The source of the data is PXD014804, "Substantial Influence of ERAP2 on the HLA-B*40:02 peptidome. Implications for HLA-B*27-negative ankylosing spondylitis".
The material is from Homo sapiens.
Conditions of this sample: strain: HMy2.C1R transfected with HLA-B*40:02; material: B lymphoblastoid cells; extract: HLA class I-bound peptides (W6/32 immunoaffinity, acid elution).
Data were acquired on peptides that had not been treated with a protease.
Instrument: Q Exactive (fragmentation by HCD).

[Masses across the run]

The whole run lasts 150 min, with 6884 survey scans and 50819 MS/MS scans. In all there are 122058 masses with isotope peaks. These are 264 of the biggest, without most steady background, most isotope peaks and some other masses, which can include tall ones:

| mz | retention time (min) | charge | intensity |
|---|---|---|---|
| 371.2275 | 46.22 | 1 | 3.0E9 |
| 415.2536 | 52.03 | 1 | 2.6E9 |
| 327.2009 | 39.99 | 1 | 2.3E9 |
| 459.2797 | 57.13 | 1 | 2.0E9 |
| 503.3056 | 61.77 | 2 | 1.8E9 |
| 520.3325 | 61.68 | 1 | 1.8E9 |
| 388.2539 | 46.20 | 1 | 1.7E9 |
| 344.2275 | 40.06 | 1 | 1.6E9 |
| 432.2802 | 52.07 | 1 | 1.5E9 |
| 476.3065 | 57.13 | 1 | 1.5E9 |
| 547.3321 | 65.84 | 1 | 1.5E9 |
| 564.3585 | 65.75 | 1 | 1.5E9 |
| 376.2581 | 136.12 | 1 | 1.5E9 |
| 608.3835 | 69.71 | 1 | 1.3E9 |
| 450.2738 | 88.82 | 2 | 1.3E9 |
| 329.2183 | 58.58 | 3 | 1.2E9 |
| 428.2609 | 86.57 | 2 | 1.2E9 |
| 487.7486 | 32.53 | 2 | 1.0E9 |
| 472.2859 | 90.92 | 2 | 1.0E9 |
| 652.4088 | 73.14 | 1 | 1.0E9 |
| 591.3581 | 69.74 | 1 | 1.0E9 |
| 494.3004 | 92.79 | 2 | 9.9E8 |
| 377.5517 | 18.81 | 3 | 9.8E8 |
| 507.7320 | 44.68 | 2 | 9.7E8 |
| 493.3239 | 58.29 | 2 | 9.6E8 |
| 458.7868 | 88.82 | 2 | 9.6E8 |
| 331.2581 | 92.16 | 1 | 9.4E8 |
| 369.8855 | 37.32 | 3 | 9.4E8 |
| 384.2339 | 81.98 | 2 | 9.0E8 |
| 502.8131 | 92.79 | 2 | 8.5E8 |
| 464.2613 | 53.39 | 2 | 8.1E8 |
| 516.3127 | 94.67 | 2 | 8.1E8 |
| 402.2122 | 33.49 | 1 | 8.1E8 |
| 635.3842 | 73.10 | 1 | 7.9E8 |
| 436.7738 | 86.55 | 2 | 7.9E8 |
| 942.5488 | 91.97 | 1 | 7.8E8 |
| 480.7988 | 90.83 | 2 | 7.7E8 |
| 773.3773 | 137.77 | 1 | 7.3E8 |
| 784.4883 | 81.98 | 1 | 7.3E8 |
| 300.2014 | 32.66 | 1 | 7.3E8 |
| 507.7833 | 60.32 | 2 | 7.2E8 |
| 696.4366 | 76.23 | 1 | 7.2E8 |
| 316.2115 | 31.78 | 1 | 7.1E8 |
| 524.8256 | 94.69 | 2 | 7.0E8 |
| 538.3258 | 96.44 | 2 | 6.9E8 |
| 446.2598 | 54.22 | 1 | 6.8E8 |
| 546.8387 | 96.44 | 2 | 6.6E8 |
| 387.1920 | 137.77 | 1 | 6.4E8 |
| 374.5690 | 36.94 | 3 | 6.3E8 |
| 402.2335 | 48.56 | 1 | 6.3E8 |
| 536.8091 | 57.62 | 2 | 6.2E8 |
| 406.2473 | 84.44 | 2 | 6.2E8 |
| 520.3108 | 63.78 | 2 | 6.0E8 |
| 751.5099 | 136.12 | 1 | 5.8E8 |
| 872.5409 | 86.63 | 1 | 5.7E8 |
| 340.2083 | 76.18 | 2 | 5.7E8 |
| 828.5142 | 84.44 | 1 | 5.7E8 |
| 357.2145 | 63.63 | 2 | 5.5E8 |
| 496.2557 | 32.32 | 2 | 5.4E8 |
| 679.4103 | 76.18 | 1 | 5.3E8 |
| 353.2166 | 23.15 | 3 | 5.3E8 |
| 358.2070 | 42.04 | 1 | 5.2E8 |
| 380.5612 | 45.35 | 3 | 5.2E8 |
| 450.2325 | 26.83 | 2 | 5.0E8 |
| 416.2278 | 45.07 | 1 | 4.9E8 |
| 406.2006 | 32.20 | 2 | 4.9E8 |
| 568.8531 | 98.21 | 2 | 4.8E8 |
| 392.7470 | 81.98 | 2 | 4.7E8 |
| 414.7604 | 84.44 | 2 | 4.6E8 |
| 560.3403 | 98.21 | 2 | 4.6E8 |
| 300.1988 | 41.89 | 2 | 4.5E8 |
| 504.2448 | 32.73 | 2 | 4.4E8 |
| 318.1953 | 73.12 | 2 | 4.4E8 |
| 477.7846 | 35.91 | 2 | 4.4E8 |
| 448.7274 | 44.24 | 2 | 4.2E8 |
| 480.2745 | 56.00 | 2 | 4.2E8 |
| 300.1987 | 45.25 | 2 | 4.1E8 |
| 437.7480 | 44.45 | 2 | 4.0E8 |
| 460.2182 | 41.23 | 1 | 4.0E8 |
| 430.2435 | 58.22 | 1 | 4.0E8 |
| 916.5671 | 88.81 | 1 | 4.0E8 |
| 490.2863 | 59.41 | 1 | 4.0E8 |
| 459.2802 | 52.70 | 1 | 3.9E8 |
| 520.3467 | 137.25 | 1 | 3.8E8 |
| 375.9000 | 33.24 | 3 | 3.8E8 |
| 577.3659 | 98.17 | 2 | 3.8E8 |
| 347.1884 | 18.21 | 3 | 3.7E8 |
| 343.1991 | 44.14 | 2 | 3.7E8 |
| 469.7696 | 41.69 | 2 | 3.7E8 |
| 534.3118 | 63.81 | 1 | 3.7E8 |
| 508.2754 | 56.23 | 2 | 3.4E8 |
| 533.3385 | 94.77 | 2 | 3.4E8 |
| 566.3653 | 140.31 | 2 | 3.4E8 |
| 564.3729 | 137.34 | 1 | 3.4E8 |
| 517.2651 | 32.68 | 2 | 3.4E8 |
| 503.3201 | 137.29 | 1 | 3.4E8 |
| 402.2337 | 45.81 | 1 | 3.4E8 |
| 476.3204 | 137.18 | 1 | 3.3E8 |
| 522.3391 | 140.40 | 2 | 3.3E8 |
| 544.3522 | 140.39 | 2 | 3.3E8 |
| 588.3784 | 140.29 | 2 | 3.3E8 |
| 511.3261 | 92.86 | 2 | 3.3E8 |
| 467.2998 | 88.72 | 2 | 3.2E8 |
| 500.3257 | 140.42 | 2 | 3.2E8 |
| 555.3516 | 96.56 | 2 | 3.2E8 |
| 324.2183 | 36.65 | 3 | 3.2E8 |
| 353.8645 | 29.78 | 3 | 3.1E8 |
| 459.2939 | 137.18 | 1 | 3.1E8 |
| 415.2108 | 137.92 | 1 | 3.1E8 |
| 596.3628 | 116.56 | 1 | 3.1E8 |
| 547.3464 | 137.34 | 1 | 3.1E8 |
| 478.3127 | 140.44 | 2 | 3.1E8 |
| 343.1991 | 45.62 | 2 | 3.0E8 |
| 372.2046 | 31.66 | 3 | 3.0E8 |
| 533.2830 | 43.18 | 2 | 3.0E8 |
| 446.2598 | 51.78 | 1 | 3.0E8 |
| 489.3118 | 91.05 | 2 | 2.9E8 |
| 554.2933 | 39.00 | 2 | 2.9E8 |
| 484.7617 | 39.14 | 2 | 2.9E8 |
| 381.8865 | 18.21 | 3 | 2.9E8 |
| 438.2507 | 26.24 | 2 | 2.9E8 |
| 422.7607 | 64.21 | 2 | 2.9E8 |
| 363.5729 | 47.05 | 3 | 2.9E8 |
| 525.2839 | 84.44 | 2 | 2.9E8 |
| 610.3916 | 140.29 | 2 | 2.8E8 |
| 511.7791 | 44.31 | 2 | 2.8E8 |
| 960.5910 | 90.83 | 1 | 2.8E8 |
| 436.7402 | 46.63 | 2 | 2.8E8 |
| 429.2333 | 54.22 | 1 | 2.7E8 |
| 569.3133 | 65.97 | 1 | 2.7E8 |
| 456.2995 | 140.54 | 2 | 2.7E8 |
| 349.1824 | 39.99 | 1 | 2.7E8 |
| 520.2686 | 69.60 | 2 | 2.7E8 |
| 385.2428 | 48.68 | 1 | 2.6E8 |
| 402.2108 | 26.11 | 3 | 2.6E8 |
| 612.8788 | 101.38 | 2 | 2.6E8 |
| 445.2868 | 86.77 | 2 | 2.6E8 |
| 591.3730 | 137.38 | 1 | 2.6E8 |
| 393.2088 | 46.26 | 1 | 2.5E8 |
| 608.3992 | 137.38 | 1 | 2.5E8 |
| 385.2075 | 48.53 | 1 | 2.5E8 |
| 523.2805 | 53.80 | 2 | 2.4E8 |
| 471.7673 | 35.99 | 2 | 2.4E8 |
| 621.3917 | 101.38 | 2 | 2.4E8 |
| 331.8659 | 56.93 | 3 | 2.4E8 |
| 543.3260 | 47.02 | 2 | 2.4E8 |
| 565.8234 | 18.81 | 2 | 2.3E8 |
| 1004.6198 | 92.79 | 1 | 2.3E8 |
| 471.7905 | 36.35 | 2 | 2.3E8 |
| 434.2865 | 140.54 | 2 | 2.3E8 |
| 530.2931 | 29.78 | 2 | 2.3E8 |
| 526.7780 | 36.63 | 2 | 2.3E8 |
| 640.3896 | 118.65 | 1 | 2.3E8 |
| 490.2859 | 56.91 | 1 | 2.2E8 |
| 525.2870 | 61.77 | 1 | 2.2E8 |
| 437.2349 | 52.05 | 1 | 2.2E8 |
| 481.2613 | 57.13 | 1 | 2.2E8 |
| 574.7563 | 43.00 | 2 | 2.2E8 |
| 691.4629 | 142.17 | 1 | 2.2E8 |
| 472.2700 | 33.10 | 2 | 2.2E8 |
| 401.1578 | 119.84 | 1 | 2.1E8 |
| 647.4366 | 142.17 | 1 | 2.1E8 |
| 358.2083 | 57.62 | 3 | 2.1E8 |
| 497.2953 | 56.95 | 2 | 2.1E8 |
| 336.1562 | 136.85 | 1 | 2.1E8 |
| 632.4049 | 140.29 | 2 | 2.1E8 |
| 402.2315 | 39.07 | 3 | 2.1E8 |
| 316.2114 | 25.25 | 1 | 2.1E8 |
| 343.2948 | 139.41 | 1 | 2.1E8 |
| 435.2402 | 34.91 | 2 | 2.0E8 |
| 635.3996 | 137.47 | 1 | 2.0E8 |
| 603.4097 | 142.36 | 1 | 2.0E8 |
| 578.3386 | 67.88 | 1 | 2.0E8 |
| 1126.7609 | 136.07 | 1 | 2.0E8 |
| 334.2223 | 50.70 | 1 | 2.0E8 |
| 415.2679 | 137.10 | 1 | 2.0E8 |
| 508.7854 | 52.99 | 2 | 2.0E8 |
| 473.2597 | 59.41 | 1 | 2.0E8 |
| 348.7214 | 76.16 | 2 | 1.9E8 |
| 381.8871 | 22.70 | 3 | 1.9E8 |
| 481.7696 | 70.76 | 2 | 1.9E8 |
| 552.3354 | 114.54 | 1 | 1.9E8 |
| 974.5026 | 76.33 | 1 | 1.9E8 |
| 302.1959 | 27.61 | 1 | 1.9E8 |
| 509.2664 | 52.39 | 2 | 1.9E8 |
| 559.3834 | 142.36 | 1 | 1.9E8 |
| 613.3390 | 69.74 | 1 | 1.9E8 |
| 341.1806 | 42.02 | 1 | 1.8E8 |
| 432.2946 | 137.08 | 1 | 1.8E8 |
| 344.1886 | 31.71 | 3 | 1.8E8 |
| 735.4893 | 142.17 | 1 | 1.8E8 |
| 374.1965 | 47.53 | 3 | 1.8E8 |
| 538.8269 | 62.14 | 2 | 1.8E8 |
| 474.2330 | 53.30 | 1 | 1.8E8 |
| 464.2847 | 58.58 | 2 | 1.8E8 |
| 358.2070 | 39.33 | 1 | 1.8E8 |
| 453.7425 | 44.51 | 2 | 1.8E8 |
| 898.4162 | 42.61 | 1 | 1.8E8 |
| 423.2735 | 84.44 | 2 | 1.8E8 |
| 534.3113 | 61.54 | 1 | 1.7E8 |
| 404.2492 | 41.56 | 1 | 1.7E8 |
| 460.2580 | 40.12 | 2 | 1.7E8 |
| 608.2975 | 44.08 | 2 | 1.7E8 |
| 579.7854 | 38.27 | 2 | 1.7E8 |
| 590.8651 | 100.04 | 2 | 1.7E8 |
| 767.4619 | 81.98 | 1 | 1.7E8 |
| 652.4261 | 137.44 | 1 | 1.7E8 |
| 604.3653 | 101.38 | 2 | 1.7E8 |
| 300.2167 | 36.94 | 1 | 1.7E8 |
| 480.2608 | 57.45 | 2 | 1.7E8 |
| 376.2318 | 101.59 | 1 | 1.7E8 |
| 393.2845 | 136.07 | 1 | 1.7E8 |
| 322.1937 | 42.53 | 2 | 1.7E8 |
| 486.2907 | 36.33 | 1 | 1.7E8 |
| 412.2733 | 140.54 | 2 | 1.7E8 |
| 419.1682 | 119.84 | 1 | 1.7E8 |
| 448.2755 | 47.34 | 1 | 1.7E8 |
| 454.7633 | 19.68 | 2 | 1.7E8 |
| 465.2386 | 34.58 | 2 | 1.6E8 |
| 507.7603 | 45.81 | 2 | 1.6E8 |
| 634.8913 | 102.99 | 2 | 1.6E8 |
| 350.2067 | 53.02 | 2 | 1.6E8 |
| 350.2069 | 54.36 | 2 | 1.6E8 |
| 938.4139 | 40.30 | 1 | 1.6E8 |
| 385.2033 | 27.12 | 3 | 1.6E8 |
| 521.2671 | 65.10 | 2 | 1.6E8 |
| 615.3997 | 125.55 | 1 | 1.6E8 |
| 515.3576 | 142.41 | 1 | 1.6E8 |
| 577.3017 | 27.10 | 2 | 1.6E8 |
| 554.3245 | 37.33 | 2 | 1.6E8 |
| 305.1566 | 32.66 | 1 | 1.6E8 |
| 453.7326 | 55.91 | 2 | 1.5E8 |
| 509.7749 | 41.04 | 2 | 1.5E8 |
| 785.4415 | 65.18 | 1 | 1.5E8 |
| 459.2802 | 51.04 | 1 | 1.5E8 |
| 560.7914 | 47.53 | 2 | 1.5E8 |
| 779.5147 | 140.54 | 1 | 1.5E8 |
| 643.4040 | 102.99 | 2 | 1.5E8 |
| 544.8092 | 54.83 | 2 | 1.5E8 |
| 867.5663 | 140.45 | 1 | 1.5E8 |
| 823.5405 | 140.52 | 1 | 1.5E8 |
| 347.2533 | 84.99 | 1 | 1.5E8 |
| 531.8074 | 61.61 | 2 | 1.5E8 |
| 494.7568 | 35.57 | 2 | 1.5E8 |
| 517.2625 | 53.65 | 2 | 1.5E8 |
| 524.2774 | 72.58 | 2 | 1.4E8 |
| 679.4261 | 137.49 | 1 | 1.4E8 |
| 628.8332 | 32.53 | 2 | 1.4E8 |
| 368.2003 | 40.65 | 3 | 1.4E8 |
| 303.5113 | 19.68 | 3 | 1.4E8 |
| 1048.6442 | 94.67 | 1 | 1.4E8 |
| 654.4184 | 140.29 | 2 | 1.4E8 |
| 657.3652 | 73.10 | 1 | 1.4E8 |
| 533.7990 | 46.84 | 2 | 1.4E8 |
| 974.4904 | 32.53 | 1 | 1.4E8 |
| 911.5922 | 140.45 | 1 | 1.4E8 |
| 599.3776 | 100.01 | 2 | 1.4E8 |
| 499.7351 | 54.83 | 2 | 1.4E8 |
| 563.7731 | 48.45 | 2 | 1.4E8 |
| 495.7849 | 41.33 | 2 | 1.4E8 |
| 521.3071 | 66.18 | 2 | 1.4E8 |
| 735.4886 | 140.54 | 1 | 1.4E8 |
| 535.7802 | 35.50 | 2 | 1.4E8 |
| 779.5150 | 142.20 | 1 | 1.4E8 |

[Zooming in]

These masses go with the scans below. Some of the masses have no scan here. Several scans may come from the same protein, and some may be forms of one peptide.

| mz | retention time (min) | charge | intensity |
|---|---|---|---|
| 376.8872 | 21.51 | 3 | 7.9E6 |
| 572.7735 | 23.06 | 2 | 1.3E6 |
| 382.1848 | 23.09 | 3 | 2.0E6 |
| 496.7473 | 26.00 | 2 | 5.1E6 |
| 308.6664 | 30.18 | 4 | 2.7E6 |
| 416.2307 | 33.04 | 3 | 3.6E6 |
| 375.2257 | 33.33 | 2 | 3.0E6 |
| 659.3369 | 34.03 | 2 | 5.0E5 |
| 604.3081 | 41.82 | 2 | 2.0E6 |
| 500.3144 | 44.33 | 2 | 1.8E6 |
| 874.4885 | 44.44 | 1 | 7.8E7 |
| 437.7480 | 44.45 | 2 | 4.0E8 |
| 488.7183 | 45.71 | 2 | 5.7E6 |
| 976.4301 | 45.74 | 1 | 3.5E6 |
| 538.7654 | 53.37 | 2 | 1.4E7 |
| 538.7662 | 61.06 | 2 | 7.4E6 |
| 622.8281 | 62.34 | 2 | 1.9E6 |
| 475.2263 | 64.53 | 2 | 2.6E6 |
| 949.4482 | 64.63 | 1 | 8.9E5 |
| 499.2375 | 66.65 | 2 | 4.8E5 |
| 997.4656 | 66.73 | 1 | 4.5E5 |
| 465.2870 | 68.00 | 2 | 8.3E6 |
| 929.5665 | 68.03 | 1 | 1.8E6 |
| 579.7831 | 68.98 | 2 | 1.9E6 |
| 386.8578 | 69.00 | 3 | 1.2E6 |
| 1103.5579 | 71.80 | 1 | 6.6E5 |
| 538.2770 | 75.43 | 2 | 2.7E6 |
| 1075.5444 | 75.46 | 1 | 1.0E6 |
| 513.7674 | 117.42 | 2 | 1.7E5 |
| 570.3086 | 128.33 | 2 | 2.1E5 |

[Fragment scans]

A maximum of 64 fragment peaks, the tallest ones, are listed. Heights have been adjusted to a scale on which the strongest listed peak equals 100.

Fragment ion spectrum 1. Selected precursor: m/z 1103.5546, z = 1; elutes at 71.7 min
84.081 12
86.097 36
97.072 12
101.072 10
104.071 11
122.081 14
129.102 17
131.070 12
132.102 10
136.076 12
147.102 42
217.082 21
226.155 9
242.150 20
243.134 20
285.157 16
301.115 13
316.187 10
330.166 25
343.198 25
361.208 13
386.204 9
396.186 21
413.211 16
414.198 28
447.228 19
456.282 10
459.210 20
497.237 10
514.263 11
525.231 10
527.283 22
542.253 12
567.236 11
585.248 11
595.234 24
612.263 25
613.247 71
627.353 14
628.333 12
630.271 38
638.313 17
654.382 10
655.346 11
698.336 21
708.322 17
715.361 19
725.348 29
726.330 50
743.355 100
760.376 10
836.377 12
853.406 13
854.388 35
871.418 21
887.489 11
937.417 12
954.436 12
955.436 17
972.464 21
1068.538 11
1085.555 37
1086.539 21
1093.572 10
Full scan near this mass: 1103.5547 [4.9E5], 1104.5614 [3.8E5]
First choice: SELEGNLQTL
Certainty: almost certain, 99%
From: Neurabin-2 (PPP1R9B, Q96SB3)
Marked peaks: 743.355: b7; 613.247: b6-NH3; 726.330: b7-NH3; 630.271: b6; 1085.555: precursor-H2O; 86.097: imm(L/I); 854.388: b8-NH3; 725.348: b7-H2O; 414.198: int LEGN; 343.198: y3-H2O; 330.166: b3; 612.263: b6-H2O; 972.464: b9; 871.418: b8; 1086.539: precursor-NH3; 217.082: b2; 243.134: int EL; 242.150: int LQ; 459.210: b4; 715.361: a7; 955.436: b9-NH3; 285.157: int GNL; 413.211: int GNLQ; 627.353: y6-H2O; 301.115: int EGN; 361.208: y3; 853.406: b8-H2O; 628.333: y6-NH3; 887.489: y8; 132.102: y1; 101.072: imm(Q); 456.282: y4-H2O

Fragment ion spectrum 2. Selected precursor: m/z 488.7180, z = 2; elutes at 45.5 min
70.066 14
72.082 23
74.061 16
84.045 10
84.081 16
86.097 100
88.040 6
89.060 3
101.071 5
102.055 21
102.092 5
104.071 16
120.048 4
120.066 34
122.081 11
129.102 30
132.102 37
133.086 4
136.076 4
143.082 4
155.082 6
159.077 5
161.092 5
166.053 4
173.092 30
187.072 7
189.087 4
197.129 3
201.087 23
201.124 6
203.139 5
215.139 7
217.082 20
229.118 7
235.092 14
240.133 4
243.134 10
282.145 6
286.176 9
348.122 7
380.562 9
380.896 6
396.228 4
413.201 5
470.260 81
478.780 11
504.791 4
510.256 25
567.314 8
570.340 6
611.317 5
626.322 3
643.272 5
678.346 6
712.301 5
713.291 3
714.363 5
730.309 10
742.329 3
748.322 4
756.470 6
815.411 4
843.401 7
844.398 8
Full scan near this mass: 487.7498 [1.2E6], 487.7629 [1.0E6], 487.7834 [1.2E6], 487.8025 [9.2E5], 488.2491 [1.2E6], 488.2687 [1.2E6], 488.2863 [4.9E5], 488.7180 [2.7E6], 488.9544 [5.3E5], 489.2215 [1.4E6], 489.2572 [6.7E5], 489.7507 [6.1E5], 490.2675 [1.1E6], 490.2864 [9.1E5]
First choice: AEM[Oxidation]PPSLDT
Certainty: highly likely, 95%
From: Phosphoinositide 3-kinase regulatory subunit 6 (PIK3R6, Q5UE93)
Marked peaks: 86.097: imm(L/I); 120.066: y1; 173.092: a2; 510.256: int PPSLD; 201.087: b2; 102.055: y1-H2O; 217.082: y2-H2O; 74.061: imm(T); 235.092: y2; 70.066: imm(P); 84.045: imm(E-H2O); 348.122: b3; 88.040: imm(D); 678.346: b7-CH4SO; 282.145: int PPS; 413.201: int PSLD

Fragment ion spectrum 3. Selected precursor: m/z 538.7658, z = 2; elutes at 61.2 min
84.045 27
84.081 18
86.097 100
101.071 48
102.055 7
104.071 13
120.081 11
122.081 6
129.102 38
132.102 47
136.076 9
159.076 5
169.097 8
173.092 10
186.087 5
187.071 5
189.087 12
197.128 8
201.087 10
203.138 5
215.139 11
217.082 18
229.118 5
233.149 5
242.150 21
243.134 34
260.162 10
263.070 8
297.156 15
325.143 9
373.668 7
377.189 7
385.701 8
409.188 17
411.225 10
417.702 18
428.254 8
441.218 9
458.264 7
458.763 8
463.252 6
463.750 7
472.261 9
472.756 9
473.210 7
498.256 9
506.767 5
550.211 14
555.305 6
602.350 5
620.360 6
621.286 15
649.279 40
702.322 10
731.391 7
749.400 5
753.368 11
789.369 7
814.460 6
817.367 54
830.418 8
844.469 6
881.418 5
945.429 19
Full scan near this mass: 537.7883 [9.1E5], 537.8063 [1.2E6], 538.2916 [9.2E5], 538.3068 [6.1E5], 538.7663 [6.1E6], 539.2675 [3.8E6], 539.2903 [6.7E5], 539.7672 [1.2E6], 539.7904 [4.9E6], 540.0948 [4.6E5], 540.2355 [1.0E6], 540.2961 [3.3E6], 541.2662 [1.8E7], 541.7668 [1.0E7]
First choice: M[Oxidation]DMRVPAQL
Certainty: almost certain, 98%
From: Immunoglobulin kappa variable 1D-8 (IGKV1D-8, A0A087WSZ0) (or a close relative)
Marked peaks: 86.097: imm(L/I); 817.367: b7; 101.071: imm(Q); 132.102: y1; 649.279: b5; 243.134: y2-NH3; 84.045: imm(Q-NH3); 242.150: y2-H2O; 945.429: b8; 409.188: b7^2+; 297.156: int PAQ; 621.286: a5; 550.211: b4; 753.368: b7-CH4SO; 411.225: y4-NH3; 260.162: y2; 325.143: b5^2+; 428.254: y4; 263.070: b2; 197.128: int VP; 169.097: int PA; 373.668: b6^2+; 789.369: a7; 814.460: y7; 506.767: precursor-CH4SO^2+

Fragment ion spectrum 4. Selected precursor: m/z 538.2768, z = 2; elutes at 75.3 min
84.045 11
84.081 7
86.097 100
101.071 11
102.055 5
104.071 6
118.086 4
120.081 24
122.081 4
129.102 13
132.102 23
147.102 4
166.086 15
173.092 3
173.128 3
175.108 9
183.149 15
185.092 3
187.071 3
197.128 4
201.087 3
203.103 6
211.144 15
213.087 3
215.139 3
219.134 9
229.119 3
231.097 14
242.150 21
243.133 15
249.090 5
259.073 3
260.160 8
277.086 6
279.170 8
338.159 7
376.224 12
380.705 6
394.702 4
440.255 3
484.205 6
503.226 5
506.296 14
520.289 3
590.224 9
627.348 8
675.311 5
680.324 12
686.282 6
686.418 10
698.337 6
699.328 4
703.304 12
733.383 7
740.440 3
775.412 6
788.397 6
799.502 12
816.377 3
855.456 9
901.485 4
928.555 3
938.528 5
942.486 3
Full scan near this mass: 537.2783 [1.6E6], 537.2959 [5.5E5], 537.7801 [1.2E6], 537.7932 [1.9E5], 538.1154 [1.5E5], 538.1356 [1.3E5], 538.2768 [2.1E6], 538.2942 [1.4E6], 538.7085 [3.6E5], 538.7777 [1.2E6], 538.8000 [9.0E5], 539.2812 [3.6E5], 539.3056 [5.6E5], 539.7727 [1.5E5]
First choice: AENM[Oxidation]QIIQL
Certainty: almost certain, 99%
From: Centrosomal protein of 152 kDa (CEP152, O94986)
Marked peaks: 86.097: imm(L/I); 132.102: y1; 242.150: y2-H2O; 243.133: y2-NH3; 703.304: b6; 84.045: imm(E-H2O); 101.071: imm(Q); 590.224: b5; 260.160: y2; 686.282: b6-NH3; 102.055: imm(E); 503.226: int NM[Oxidation]QI; 201.087: b2; 173.092: a2
Apparently also in the isolation window: M[Oxidation]EIERILGV [z=2] - 118.086: y1; 175.108: y2; 277.086: b2; 675.311: b5; 686.418: y6; 788.397: b6; 799.502: y7; 901.485: b7

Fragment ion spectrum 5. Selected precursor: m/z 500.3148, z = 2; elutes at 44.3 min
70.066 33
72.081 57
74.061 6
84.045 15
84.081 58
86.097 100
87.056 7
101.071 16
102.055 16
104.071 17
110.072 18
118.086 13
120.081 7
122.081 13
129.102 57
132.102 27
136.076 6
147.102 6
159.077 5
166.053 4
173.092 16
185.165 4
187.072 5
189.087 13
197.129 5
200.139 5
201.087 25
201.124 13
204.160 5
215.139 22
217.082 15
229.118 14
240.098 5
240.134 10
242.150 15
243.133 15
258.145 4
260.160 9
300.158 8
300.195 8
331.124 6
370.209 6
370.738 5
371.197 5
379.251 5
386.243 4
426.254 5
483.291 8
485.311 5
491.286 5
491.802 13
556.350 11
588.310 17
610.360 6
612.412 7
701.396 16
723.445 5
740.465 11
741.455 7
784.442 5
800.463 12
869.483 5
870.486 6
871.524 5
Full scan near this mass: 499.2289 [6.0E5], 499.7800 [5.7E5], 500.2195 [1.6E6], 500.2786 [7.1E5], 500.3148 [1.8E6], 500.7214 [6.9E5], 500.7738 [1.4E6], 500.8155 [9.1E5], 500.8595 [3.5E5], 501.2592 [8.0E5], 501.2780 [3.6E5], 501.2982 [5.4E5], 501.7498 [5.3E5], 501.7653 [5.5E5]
First choice: KEKLIQQL
Certainty: almost certain, 99%
From: Centrosomal protein of 152 kDa (CEP152, O94986)
Marked peaks: 86.097: imm(L/I); 84.081: imm(K-NH3); 132.102: y1; 102.055: imm(E); 101.071: imm(Q); 242.150: y2-H2O; 84.045: imm(E-H2O); 243.133: y2-NH3; 491.802: precursor-NH3^2+; 740.465: b6; 240.134: b2-H2O; 260.160: y2; 483.291: y4-H2O; 612.412: b5; 370.209: y3-H2O; 426.254: b7-NH3^2+; 370.738: b6^2+; 871.524: y7; 371.197: y3-NH3; 723.445: b6-NH3; 258.145: b2; 386.243: b3
Apparently also in the isolation window: AEVINAREV [z=2] - 118.086: y1; 201.087: b2; 300.158: b3; 588.310: y5; 701.396: y6; 800.463: y7

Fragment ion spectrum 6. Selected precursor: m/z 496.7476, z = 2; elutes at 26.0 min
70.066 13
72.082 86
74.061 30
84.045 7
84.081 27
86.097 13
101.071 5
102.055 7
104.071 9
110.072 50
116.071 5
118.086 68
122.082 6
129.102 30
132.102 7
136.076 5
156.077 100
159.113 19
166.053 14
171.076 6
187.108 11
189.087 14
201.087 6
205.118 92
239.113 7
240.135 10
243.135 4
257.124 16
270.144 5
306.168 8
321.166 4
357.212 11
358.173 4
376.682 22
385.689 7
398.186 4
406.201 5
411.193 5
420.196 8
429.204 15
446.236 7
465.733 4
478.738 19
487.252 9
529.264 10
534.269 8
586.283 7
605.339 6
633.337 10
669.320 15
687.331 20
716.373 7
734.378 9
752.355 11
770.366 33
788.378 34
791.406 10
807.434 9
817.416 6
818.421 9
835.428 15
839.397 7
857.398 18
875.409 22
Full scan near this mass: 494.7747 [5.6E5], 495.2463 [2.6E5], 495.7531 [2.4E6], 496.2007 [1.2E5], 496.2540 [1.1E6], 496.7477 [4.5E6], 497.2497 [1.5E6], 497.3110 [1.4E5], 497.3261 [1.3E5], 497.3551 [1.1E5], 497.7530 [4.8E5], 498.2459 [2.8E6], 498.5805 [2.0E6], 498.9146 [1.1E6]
First choice: KEVGDGTTSV
Certainty: almost certain, 99%
From: T-complex protein 1 subunit alpha (TCP1, P17987)
Marked peaks: 205.118: y2; 72.082: imm(V); 118.086: y1; 788.378: b8; 770.366: b8-H2O; 74.061: imm(T); 84.081: imm(K-NH3); 875.409: b9; 687.331: b7; 857.398: b9-H2O; 429.204: b9-H2O^2+; 669.320: b7-H2O; 189.087: int TS; 357.212: b3; 187.108: y2-H2O; 529.264: b5; 240.135: b2-H2O; 306.168: y3; 385.689: b8-H2O^2+; 586.283: b6; 84.045: imm(E-H2O); 102.055: imm(E); 171.076: int TS-H2O

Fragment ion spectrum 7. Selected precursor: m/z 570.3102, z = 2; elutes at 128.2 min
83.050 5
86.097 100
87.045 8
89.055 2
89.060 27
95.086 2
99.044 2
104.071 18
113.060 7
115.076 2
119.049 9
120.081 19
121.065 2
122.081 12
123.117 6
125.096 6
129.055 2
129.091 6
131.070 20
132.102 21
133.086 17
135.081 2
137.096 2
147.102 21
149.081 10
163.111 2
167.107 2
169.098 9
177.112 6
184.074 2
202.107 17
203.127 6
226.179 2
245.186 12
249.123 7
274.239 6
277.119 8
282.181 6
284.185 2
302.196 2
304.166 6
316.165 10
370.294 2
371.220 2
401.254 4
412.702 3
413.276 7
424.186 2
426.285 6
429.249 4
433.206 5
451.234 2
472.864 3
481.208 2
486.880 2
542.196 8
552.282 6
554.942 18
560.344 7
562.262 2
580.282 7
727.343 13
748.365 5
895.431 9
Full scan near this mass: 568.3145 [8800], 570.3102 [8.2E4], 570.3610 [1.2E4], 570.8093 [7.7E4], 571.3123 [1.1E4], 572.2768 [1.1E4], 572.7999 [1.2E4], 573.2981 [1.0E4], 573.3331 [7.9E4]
First choice: FEFGVFPAIL
Certainty: almost certain, 99%
From: Ubiquitin-conjugating enzyme E2 G2 (UBE2G2, P60604)
Marked peaks: 86.097: imm(L/I); 132.102: y1; 120.081: imm(F); 727.343: b6; 245.186: y2; 316.165: int FPA; 895.431: b8; 277.119: b2; 580.282: b5; 249.123: a2; 413.276: y4; 560.344: y5; 552.282: a5; 282.181: int PAI; 304.166: int FGV; 433.206: int EFGV; 429.249: int FPAI; 481.208: b4; 451.234: int FGVF; 424.186: b3; 562.262: b5-H2O

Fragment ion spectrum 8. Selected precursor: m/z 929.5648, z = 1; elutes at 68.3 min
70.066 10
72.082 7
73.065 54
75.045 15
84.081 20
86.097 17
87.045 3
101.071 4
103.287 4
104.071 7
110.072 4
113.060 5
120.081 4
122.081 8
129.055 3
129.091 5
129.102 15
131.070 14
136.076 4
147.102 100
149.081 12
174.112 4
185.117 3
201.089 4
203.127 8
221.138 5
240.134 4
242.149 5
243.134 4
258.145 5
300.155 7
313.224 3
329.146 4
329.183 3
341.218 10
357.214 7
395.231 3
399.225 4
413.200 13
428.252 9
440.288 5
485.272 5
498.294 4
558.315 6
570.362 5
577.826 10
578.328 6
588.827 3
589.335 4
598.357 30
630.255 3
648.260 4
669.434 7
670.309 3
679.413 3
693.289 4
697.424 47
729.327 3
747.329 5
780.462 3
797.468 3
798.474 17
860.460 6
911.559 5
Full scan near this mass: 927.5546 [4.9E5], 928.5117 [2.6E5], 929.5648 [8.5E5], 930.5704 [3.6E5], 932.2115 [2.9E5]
First choice: KEVAGLVTL
Certainty: almost certain, 99%
From: Large ribosomal subunit protein uL11m (MRPL11, Q9Y3B7)
Marked peaks: 697.424: b7; 598.357: b6; 84.081: imm(K-NH3); 798.474: b8; 86.097: imm(L/I); 341.218: int VAGL; 428.252: b4; 300.155: int EVA; 72.082: imm(V); 357.214: b3; 669.434: a7; 570.362: a6; 485.272: b5; 911.559: precursor-H2O; 242.149: int AGL; 258.145: b2; 679.413: b7-H2O; 780.462: b8-H2O

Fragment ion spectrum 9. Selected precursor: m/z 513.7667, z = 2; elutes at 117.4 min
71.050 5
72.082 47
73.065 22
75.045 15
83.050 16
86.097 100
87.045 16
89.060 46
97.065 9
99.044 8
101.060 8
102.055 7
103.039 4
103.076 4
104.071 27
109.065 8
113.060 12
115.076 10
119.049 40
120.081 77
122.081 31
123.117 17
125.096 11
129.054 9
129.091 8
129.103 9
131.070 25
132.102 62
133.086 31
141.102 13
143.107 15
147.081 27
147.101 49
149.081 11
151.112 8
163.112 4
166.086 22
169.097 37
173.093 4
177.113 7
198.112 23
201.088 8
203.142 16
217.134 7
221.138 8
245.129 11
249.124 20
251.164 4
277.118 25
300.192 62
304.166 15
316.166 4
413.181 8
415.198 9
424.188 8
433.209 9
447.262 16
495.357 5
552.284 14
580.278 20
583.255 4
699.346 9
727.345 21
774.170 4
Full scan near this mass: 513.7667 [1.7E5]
Against scan 7, this peptide measures about 113.09 Da lighter. The peaks in common include scan 7's b2, b3, b5, b6 and y1. Moved by the same mass: scan 7's y4 to 300.192 (y3 here), y5 to 447.262 (y4 here).
First choice: FEFGVFPAI
Certainty: almost certain, 99%
From: Ubiquitin-conjugating enzyme E2 G2 (UBE2G2, P60604)
Marked peaks: 86.097: imm(L/I); 120.081: imm(F); 300.192: y3; 132.102: y1; 72.082: imm(V); 277.118: b2; 727.345: b6; 249.124: a2; 580.278: b5; 203.142: y2; 447.262: y4; 304.166: int FGV; 552.284: a5; 433.209: int EFGV; 699.346: a6; 424.188: b3; 102.055: imm(E); 316.166: int FPA

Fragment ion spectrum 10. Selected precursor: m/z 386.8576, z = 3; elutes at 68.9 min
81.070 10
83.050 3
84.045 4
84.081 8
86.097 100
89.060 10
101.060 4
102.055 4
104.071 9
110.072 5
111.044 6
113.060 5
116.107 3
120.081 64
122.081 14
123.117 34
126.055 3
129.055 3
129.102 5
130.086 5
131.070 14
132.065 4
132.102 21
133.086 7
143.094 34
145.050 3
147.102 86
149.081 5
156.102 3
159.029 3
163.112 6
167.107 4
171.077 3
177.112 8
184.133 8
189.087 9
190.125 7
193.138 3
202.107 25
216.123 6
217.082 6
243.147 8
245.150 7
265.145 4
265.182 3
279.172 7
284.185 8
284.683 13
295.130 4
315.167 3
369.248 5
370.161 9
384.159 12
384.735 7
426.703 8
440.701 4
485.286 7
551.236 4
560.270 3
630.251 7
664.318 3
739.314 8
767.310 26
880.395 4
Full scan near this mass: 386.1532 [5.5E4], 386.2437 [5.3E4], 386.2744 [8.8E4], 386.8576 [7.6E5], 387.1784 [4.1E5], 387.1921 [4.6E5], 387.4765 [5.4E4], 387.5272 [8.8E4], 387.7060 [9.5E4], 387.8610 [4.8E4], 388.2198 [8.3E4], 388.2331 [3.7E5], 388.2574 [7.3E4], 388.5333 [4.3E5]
First choice: SEFHEHIFL
Certainty: almost certain, 98%
From: Small ribosomal subunit protein mS31 (MRPS31, Q92665)
Marked peaks: 86.097: imm(L/I); 120.081: imm(F); 767.310: b6; 132.102: y1; 384.159: b6^2+; 189.087: a2; 739.314: a6; 279.172: y2; 630.251: b5; 217.082: b2; 110.072: imm(H); 551.236: int FHEH; 84.045: imm(E-H2O); 102.055: imm(E); 440.701: b7^2+; 880.395: b7

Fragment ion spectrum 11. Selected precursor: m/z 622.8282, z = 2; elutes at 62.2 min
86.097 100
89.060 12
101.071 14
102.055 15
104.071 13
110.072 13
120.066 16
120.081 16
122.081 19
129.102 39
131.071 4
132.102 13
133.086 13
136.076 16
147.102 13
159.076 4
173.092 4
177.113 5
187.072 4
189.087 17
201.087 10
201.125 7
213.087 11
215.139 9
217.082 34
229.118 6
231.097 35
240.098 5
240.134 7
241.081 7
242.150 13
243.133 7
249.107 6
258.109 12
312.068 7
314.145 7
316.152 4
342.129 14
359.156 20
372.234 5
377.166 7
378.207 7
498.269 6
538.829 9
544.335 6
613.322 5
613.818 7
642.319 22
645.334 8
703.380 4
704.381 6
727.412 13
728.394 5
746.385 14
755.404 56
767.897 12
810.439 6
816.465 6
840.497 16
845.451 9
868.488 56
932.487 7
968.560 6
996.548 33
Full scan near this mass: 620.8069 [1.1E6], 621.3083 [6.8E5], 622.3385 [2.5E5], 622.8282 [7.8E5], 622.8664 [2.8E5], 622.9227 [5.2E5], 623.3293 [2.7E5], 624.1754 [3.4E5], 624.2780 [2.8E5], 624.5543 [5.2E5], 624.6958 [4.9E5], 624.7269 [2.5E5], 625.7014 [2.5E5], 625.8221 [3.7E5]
First choice: RELENIIQET
Certainty: almost certain, 98%
From: Protein OS-9 (OS9, Q13438)
Marked peaks: 86.097: imm(L/I); 868.488: b7; 755.404: b6; 231.097: y2-H2O; 996.548: b8; 642.319: b5; 359.156: y3-H2O; 840.497: a7; 120.066: y1; 102.055: y1-H2O; 101.071: imm(Q); 727.412: a6; 242.150: int IQ; 258.109: int QE; 215.139: int EL-CO; 377.166: y3; 378.207: b6^2+; 613.818: precursor-H2O^2+; 243.133: int EL; 249.107: y2; 240.098: int QE-H2O

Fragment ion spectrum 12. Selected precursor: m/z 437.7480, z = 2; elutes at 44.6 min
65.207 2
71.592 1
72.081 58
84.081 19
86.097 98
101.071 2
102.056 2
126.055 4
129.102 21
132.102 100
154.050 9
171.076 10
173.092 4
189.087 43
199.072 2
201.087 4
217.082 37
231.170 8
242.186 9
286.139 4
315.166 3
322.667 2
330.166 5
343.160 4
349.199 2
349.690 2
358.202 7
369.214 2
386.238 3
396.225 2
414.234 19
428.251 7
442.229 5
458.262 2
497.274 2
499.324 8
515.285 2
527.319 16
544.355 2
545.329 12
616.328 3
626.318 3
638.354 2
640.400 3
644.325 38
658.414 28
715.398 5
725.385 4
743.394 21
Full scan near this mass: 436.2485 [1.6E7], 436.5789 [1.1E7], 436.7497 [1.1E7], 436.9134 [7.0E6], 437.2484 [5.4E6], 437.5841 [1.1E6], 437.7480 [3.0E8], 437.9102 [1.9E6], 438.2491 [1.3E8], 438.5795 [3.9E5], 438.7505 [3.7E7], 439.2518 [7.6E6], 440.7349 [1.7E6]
First choice: SEIKGEVL
Certainty: almost certain, 99%
From: Protein OS-9 (OS9, Q13438)
Marked peaks: 132.102: y1; 86.097: imm(L/I); 72.081: imm(V); 189.087: a2; 644.325: b6; 217.082: b2; 658.414: y6; 743.394: b7; 414.234: int KGEV; 84.081: imm(K-NH3); 527.319: y5-H2O; 545.329: y5; 242.186: int IK; 231.170: y2; 428.251: int EIKG; 715.398: a7; 330.166: b3; 286.139: int GEV; 725.385: b7-H2O; 315.166: int KGE; 640.400: y6-H2O; 616.328: a6; 626.318: b6-H2O; 102.056: imm(E); 515.285: b5; 458.262: b4; 322.667: b6^2+; 497.274: b5-H2O; 199.072: b2-H2O

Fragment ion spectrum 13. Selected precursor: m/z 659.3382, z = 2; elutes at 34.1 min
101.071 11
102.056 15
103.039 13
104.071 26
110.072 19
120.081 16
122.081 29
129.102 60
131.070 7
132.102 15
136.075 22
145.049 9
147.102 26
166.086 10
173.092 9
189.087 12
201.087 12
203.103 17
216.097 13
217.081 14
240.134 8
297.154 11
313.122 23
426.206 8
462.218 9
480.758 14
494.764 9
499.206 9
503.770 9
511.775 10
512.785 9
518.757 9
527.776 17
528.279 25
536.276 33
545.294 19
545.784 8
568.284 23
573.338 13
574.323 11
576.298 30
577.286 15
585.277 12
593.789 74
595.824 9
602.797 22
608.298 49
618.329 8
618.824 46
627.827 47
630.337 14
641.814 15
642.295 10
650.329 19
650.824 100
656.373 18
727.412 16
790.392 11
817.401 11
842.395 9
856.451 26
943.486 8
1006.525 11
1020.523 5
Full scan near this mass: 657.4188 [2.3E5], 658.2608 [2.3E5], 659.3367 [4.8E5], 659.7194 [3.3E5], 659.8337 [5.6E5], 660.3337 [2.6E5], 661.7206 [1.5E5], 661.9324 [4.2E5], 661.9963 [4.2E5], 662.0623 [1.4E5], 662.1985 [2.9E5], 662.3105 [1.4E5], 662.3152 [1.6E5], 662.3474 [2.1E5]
First choice: RELEKAESQDL
Certainty: almost certain, 99%
From: Phosphoinositide 3-kinase regulatory subunit 6 (PIK3R6, Q5UE93)
Marked peaks: 650.824: precursor-NH3^2+; 593.789: b10^2+; 536.276: b9^2+; 856.451: b7; 528.279: b4; 650.329: precursor-H2O^2+; 656.373: b5; 727.412: b6; 132.102: y1; 102.056: imm(E); 585.277: b10-NH3^2+; 790.392: y7; 101.071: imm(Q); 462.218: y4; 943.486: b8

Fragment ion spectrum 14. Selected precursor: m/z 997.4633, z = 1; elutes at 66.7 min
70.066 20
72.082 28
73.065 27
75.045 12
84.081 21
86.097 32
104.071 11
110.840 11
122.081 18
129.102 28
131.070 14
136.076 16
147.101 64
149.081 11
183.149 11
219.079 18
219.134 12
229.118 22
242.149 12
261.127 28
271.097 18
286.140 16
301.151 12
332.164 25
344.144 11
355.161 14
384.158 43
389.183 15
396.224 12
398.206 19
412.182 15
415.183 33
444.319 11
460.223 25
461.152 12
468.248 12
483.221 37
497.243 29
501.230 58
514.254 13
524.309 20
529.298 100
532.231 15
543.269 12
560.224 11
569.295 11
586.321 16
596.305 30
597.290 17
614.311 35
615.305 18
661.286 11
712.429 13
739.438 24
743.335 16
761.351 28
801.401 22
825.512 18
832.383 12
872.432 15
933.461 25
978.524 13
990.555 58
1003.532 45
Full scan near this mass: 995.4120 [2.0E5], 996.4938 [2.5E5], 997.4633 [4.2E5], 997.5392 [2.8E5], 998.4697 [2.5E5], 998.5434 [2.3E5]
First choice: AETAGAIM[Oxidation]AF
Certainty: highly likely, 90%
From: Equilibrative nucleoside transporter 1 (SLC29A1, Q99808)
Marked peaks: 501.230: b6; 384.158: y3; 483.221: b6-H2O; 614.311: b7; 86.097: imm(L/I); 596.305: b7-H2O; 497.243: y4; 761.351: b8; 332.164: int AIM[Oxidation]; 933.461: precursor-CH4SO; 743.335: b8-H2O; 586.321: a7; 389.183: int GAIM[Oxidation]; 412.182: b5-H2O; 242.149: int GAI; 301.151: int TAGA; 832.383: b9

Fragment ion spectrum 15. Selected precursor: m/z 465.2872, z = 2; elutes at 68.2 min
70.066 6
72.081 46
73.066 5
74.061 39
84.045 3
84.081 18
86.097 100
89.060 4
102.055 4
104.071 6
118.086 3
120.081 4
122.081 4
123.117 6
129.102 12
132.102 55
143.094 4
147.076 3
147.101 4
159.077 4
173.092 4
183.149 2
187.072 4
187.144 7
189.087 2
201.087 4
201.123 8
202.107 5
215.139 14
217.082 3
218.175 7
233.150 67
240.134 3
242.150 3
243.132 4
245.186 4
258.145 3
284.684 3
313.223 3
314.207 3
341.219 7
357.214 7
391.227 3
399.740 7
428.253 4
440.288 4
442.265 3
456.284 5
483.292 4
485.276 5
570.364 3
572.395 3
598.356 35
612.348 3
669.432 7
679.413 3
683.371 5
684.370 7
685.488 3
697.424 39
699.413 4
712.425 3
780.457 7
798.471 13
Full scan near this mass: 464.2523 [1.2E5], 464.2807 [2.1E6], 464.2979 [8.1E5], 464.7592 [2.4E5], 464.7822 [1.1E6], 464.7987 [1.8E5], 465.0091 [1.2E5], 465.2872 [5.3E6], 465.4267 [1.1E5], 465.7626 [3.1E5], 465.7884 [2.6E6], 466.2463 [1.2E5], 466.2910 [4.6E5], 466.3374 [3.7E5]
Same neutral mass as scan 8, at another charge and at about the same time. Shared peaks include that scan's b2, b3, b4, b5, b6, b7 and b8.
First choice: KEVAGLVTL
Certainty: almost certain, 99%
From: Large ribosomal subunit protein uL11m (MRPL11, Q9Y3B7)
Marked peaks: 86.097: imm(L/I); 233.150: y2; 132.102: y1; 72.081: imm(V); 74.061: imm(T); 697.424: b7; 598.356: b6; 84.081: imm(K-NH3); 215.139: y2-H2O; 798.471: b8; 201.123: int VT; 669.432: a7; 341.219: int VAGL; 399.740: b8^2+; 780.457: b8-H2O; 357.214: b3; 485.276: b5; 456.284: precursor-H2O^2+; 102.055: imm(E); 428.253: b4; 570.364: a6; 679.413: b7-H2O; 84.045: imm(E-H2O); 258.145: b2; 314.207: y3-H2O; 242.150: int AGL; 391.227: b8-NH3^2+; 240.134: b2-H2O

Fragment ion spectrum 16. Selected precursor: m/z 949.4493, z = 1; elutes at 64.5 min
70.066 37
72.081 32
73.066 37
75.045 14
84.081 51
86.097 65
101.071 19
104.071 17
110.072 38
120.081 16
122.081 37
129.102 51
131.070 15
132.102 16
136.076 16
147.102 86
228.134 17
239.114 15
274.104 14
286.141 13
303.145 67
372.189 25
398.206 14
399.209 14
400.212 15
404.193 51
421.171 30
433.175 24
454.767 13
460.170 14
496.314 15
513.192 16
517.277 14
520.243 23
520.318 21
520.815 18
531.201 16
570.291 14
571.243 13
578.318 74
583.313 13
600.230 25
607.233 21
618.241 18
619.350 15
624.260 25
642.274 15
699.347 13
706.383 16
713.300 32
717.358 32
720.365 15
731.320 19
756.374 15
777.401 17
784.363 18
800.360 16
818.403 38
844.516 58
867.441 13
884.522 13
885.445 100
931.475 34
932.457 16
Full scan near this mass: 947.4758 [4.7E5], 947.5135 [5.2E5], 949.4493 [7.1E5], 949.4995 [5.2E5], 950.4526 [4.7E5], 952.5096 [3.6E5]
First choice: GDIM[Oxidation]ITHF
Certainty: almost certain, 99%
From: Protein kinase C iota type (PRKCI, P41743)
Marked peaks: 885.445: precursor-CH4SO; 303.145: y2; 86.097: imm(L/I); 404.193: y3; 110.072: imm(H); 433.175: b4; 784.363: b7; 777.401: y6; 120.081: imm(F); 720.365: b7-CH4SO; 756.374: a7; 517.277: y4; 286.141: b3
Apparently also in the isolation window: KDQPTFTL [z=1] - 132.102: y1; 372.189: b3; 570.291: b5; 578.318: y5; 717.358: b6; 818.403: b7

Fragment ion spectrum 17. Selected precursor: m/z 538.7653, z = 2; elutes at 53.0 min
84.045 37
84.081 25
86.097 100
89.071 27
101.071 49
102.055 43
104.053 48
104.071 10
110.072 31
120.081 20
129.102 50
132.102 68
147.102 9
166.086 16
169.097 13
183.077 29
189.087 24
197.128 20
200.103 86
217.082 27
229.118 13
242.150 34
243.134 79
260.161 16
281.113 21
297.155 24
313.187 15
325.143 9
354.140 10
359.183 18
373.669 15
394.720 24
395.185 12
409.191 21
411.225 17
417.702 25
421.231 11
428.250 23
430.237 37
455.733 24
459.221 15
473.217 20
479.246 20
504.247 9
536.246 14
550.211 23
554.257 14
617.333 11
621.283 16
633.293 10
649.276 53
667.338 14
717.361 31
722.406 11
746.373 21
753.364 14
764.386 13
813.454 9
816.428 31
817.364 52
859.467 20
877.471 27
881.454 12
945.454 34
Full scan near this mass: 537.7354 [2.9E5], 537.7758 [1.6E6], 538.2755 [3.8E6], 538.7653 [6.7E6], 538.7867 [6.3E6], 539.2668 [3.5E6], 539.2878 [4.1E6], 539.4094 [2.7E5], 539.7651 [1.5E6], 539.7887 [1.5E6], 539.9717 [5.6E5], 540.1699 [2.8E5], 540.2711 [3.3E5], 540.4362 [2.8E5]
The same precursor as scan 3, but 8 min earlier. A modification may sit on another residue here, which would move the fragments between the two sites. Shared peaks include scan 3's b5, b5^2+, b6^2+, b7, b7^2+, y1, y2 and y4.
First choice: MDM[Oxidation]RVPAQL
Certainty: about even, 50%
Next best: M[Oxidation]DMRVPAQL (about even, 45%)
The doubt is over which residue is modified.
From: Immunoglobulin kappa variable 1D-8 (IGKV1D-8, A0A087WSZ0) (or a close relative)
Marked peaks for the leading candidate: 86.097: imm(L/I); 243.134: y2-NH3; 132.102: y1; 649.276: b5; 817.364: b7; 101.071: imm(Q); 104.053: imm(M); 84.045: imm(Q-NH3); 242.150: y2-H2O; 297.155: int PAQ; 428.250: y4; 550.211: b4; 409.191: b7^2+; 473.217: b8^2+; 411.225: y4-NH3; 621.283: a5; 260.161: y2; 313.187: y3-H2O; 373.669: b6^2+; 325.143: b5^2+
Apparently also in the isolation window: SEHSIIKDF [z=2] - 166.086: y1; 217.082: b2; 281.113: y2; 354.140: b3; 554.257: b5; 667.338: b6; 722.406: y6; 859.467: y7

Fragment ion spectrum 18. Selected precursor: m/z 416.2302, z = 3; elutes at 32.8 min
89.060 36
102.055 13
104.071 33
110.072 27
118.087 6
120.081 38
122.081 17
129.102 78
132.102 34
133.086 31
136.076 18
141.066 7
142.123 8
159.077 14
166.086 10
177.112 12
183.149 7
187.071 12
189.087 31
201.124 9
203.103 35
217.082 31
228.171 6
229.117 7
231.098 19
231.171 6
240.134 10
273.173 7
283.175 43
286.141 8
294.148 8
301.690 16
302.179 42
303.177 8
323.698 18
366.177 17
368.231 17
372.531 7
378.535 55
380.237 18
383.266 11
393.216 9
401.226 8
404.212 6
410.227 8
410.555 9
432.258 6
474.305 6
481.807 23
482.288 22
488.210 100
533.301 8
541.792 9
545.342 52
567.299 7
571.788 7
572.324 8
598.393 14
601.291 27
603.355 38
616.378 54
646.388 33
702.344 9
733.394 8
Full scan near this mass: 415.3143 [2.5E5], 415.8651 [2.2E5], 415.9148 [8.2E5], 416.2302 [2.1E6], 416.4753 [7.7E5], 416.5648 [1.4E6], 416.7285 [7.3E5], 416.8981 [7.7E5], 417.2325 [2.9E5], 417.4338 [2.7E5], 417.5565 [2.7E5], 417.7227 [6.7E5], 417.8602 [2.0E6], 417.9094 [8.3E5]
First choice: RESDITKERI
Certainty: highly likely, 90%
From: T-complex protein 1 subunit alpha (TCP1, P17987)
Marked peaks: 488.210: b4; 545.342: y4; 132.102: y1; 646.388: y5; 601.291: b5; 380.237: y6^2+; 323.698: y5^2+; 102.055: imm(E); 410.555: precursor-NH3^3+; 702.344: b6; 410.227: precursor-H2O^3+; 273.173: y4^2+

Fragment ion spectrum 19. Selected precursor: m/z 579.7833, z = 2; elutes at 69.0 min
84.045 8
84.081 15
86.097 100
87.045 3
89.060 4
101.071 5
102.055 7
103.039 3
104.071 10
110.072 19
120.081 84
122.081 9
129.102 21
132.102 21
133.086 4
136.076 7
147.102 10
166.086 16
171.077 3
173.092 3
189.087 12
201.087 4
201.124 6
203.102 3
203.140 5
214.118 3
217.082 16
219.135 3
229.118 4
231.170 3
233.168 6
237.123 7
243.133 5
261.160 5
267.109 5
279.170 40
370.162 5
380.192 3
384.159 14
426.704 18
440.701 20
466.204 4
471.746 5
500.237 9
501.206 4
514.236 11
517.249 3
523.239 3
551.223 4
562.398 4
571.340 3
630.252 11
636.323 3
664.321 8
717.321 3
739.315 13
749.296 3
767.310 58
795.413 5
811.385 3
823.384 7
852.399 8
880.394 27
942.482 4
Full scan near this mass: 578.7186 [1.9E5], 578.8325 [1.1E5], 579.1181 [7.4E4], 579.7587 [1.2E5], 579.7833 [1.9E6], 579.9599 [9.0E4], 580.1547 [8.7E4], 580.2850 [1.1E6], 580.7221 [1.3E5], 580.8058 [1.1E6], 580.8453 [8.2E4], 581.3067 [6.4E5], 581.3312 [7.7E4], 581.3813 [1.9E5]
The same neutral mass as scan 10, at another charge and at about the same time. Recurring here: that scan's b2, b5, b6, b6^2+, b7, b7^2+, y1 and y2.
First choice: SEFHEHIFL
Certainty: almost certain, 99%
From: Small ribosomal subunit protein mS31 (MRPS31, Q92665)
Marked peaks: 86.097: imm(L/I); 120.081: imm(F); 767.310: b6; 279.170: y2; 880.394: b7; 132.102: y1; 440.701: b7^2+; 110.072: imm(H); 217.082: b2; 384.159: b6^2+; 739.315: a6; 189.087: a2; 630.252: b5; 514.236: b8^2+; 852.399: a7; 84.045: imm(E-H2O); 102.055: imm(E); 261.160: y2-H2O; 267.109: int HE; 471.746: y7^2+; 795.413: y6; 942.482: y7; 501.206: b4; 517.249: int HEHI; 380.192: int EHI; 749.296: b6-H2O

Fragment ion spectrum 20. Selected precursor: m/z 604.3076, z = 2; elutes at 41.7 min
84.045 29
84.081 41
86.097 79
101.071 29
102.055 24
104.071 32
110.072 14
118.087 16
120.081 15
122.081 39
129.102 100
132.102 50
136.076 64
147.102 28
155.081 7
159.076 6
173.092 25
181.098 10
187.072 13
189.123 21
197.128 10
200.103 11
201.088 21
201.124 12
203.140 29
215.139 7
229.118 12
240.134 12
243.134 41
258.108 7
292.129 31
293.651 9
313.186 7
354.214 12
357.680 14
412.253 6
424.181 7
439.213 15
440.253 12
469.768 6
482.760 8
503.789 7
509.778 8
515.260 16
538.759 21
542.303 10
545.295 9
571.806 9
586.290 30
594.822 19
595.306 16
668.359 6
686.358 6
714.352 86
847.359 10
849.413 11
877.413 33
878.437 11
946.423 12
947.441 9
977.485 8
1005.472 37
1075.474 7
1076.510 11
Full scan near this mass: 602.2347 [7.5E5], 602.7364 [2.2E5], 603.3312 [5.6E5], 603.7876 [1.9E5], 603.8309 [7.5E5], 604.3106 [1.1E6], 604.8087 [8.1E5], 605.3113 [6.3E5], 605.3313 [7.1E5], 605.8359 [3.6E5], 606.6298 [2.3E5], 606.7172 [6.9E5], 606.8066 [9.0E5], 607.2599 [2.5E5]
First choice: RETQAQYQAL
Certainty: almost certain, 99%
From: Neurabin-2 (PPP1R9B, Q96SB3)
Marked peaks: 714.352: b6; 86.097: imm(L/I); 136.076: imm(Y); 132.102: y1; 1005.472: b8; 877.413: b7; 586.290: b5; 101.071: imm(Q); 84.045: imm(E-H2O); 203.140: y2; 102.055: imm(E); 538.759: b9^2+; 595.306: precursor-H2O^2+; 515.260: b4; 439.213: b7^2+; 357.680: b6^2+; 1076.510: b9; 293.651: b5^2+; 977.485: a8; 313.186: y3-H2O; 686.358: a6

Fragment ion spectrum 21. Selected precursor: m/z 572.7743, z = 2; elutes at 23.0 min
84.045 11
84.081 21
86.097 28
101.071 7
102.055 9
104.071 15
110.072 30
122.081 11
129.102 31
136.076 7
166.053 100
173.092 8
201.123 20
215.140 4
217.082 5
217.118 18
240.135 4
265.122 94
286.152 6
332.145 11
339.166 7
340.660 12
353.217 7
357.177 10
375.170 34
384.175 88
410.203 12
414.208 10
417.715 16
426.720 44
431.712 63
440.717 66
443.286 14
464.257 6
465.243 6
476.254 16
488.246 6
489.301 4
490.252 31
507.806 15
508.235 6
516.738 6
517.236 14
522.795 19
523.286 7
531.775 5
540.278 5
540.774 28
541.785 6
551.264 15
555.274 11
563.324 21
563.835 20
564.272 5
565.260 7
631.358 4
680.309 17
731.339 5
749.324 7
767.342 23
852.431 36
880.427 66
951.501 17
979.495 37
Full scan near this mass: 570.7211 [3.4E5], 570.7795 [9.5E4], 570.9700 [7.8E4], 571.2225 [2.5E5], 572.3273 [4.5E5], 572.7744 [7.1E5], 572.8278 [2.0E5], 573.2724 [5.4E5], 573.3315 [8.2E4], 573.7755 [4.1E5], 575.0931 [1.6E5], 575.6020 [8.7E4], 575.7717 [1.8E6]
First choice: REQHESIVM[Oxidation]
Certainty: almost certain, 99%
From: Centrosomal protein of 152 kDa (CEP152, O94986)
Marked peaks: 166.053: y1; 265.122: y2; 384.175: b6^2+; 880.427: b7; 440.717: b7^2+; 431.712: b7-H2O^2+; 979.495: b8; 852.431: a7; 375.170: b6-H2O^2+; 490.252: b8^2+; 110.072: imm(H); 540.774: precursor-CH4SO^2+; 86.097: imm(L/I); 767.342: b6; 201.123: y2-CH4SO; 951.501: a8; 680.309: b5; 551.264: b4; 340.660: b5^2+; 332.145: b5-NH3^2+; 84.045: imm(E-H2O); 414.208: b3; 102.055: imm(E); 101.071: imm(Q); 286.152: b2; 217.082: int ES; 731.339: y6

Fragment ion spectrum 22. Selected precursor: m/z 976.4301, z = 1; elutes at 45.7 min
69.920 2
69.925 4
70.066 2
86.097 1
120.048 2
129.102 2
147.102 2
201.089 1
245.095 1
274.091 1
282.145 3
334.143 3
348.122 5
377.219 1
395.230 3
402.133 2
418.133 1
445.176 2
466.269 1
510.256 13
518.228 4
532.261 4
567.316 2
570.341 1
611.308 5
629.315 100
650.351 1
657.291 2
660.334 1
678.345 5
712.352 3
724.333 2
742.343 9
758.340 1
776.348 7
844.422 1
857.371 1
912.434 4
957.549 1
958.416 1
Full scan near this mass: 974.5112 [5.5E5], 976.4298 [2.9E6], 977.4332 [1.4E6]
First choice: AEM[Oxidation]PPSLDT
Certainty: almost certain, 99%
From: Phosphoinositide 3-kinase regulatory subunit 6 (PIK3R6, Q5UE93)
Marked peaks: 629.315: y6; 510.256: int PPSLD; 742.343: b7; 776.348: y7; 348.122: b3; 611.308: y6-H2O; 678.345: b7-CH4SO; 912.434: precursor-CH4SO; 532.261: y5; 282.145: int PPS; 395.230: int PPSL; 712.352: y7-CH4SO; 445.176: b4; 724.333: b7-H2O; 70.066: imm(P); 857.371: b8; 201.089: b2; 86.097: imm(L/I); 245.095: int M[Oxidation]P; 758.340: y7-H2O; 958.416: precursor-H2O

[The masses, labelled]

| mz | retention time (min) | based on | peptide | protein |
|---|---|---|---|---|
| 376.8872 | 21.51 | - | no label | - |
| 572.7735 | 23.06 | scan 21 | REQHESIVM[Oxidation] | CEP152 |
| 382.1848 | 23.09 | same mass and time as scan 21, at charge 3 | REQHESIVM[Oxidation] | CEP152 |
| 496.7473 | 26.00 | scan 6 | KEVGDGTTSV | TCP1 |
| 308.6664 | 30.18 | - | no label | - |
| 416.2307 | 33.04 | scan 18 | RESDITKERI | TCP1 |
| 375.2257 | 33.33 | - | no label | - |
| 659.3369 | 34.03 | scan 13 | RELEKAESQDL | PIK3R6 |
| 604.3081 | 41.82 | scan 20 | RETQAQYQAL | PPP1R9B |
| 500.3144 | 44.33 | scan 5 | KEKLIQQL | CEP152 |
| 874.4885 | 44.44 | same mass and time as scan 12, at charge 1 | SEIKGEVL | OS9 |
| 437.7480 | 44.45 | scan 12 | SEIKGEVL | OS9 |
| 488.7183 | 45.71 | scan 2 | AEM[Oxidation]PPSLDT | PIK3R6 |
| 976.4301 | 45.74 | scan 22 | AEM[Oxidation]PPSLDT | PIK3R6 |
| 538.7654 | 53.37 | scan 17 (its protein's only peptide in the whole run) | MDM[Oxidation]RVPAQL (site uncertain) | IGKV1D-8 (or a close relative) (rests on one peptide) |
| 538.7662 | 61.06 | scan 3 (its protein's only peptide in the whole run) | M[Oxidation]DMRVPAQL | IGKV1D-8 (or a close relative) (rests on one peptide) |
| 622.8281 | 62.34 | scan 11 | RELENIIQET | OS9 |
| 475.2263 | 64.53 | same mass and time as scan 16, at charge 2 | GDIM[Oxidation]ITHF | PRKCI |
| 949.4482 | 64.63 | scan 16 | GDIM[Oxidation]ITHF | PRKCI |
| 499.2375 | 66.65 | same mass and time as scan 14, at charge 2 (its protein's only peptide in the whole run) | AETAGAIM[Oxidation]AF | SLC29A1 (rests on one peptide) |
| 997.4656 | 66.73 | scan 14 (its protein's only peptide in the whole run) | AETAGAIM[Oxidation]AF | SLC29A1 (rests on one peptide) |
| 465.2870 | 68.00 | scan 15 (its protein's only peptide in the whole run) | KEVAGLVTL | MRPL11 (rests on one peptide) |
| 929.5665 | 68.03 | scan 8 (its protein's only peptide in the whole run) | KEVAGLVTL | MRPL11 (rests on one peptide) |
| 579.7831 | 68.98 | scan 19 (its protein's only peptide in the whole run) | SEFHEHIFL | MRPS31 (rests on one peptide) |
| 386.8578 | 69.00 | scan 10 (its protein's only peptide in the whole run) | SEFHEHIFL | MRPS31 (rests on one peptide) |
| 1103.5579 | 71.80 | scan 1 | SELEGNLQTL | PPP1R9B |
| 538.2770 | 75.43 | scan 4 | AENM[Oxidation]QIIQL | CEP152 |
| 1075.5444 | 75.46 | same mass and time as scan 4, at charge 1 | AENM[Oxidation]QIIQL | CEP152 |
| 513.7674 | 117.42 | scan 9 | FEFGVFPAI | UBE2G2 |
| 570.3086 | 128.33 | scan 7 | FEFGVFPAIL | UBE2G2 |

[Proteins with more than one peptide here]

- Scans 1 and 20: 2 peptides of Neurabin-2 (PPP1R9B, Q96SB3). These scans cover residues 742-751 and 802-811 of its 817 residues.
- Scans 2, 13 and 22: 2 peptides of Phosphoinositide 3-kinase regulatory subunit 6 (PIK3R6, Q5UE93). These scans cover residues 59-69 and 503-511 of its 754 residues.
- Scans 4, 5 and 21: 3 peptides of Centrosomal protein of 152 kDa (CEP152, O94986). These scans cover residues 233-241, 356-364 and 762-769 of its 1710 residues.
- Scans 6 and 18: 2 peptides of T-complex protein 1 subunit alpha (TCP1, P17987). These scans cover residues 84-93 and 266-275 of its 556 residues.
- Scans 7 and 9: 2 peptides of Ubiquitin-conjugating enzyme E2 G2 (UBE2G2, P60604). These scans cover residues 49-58 of its 165 residues.
- Scans 11 and 12: 2 peptides of Protein OS-9 (OS9, Q13438). These scans cover residues 136-143 and 462-471 of its 667 residues.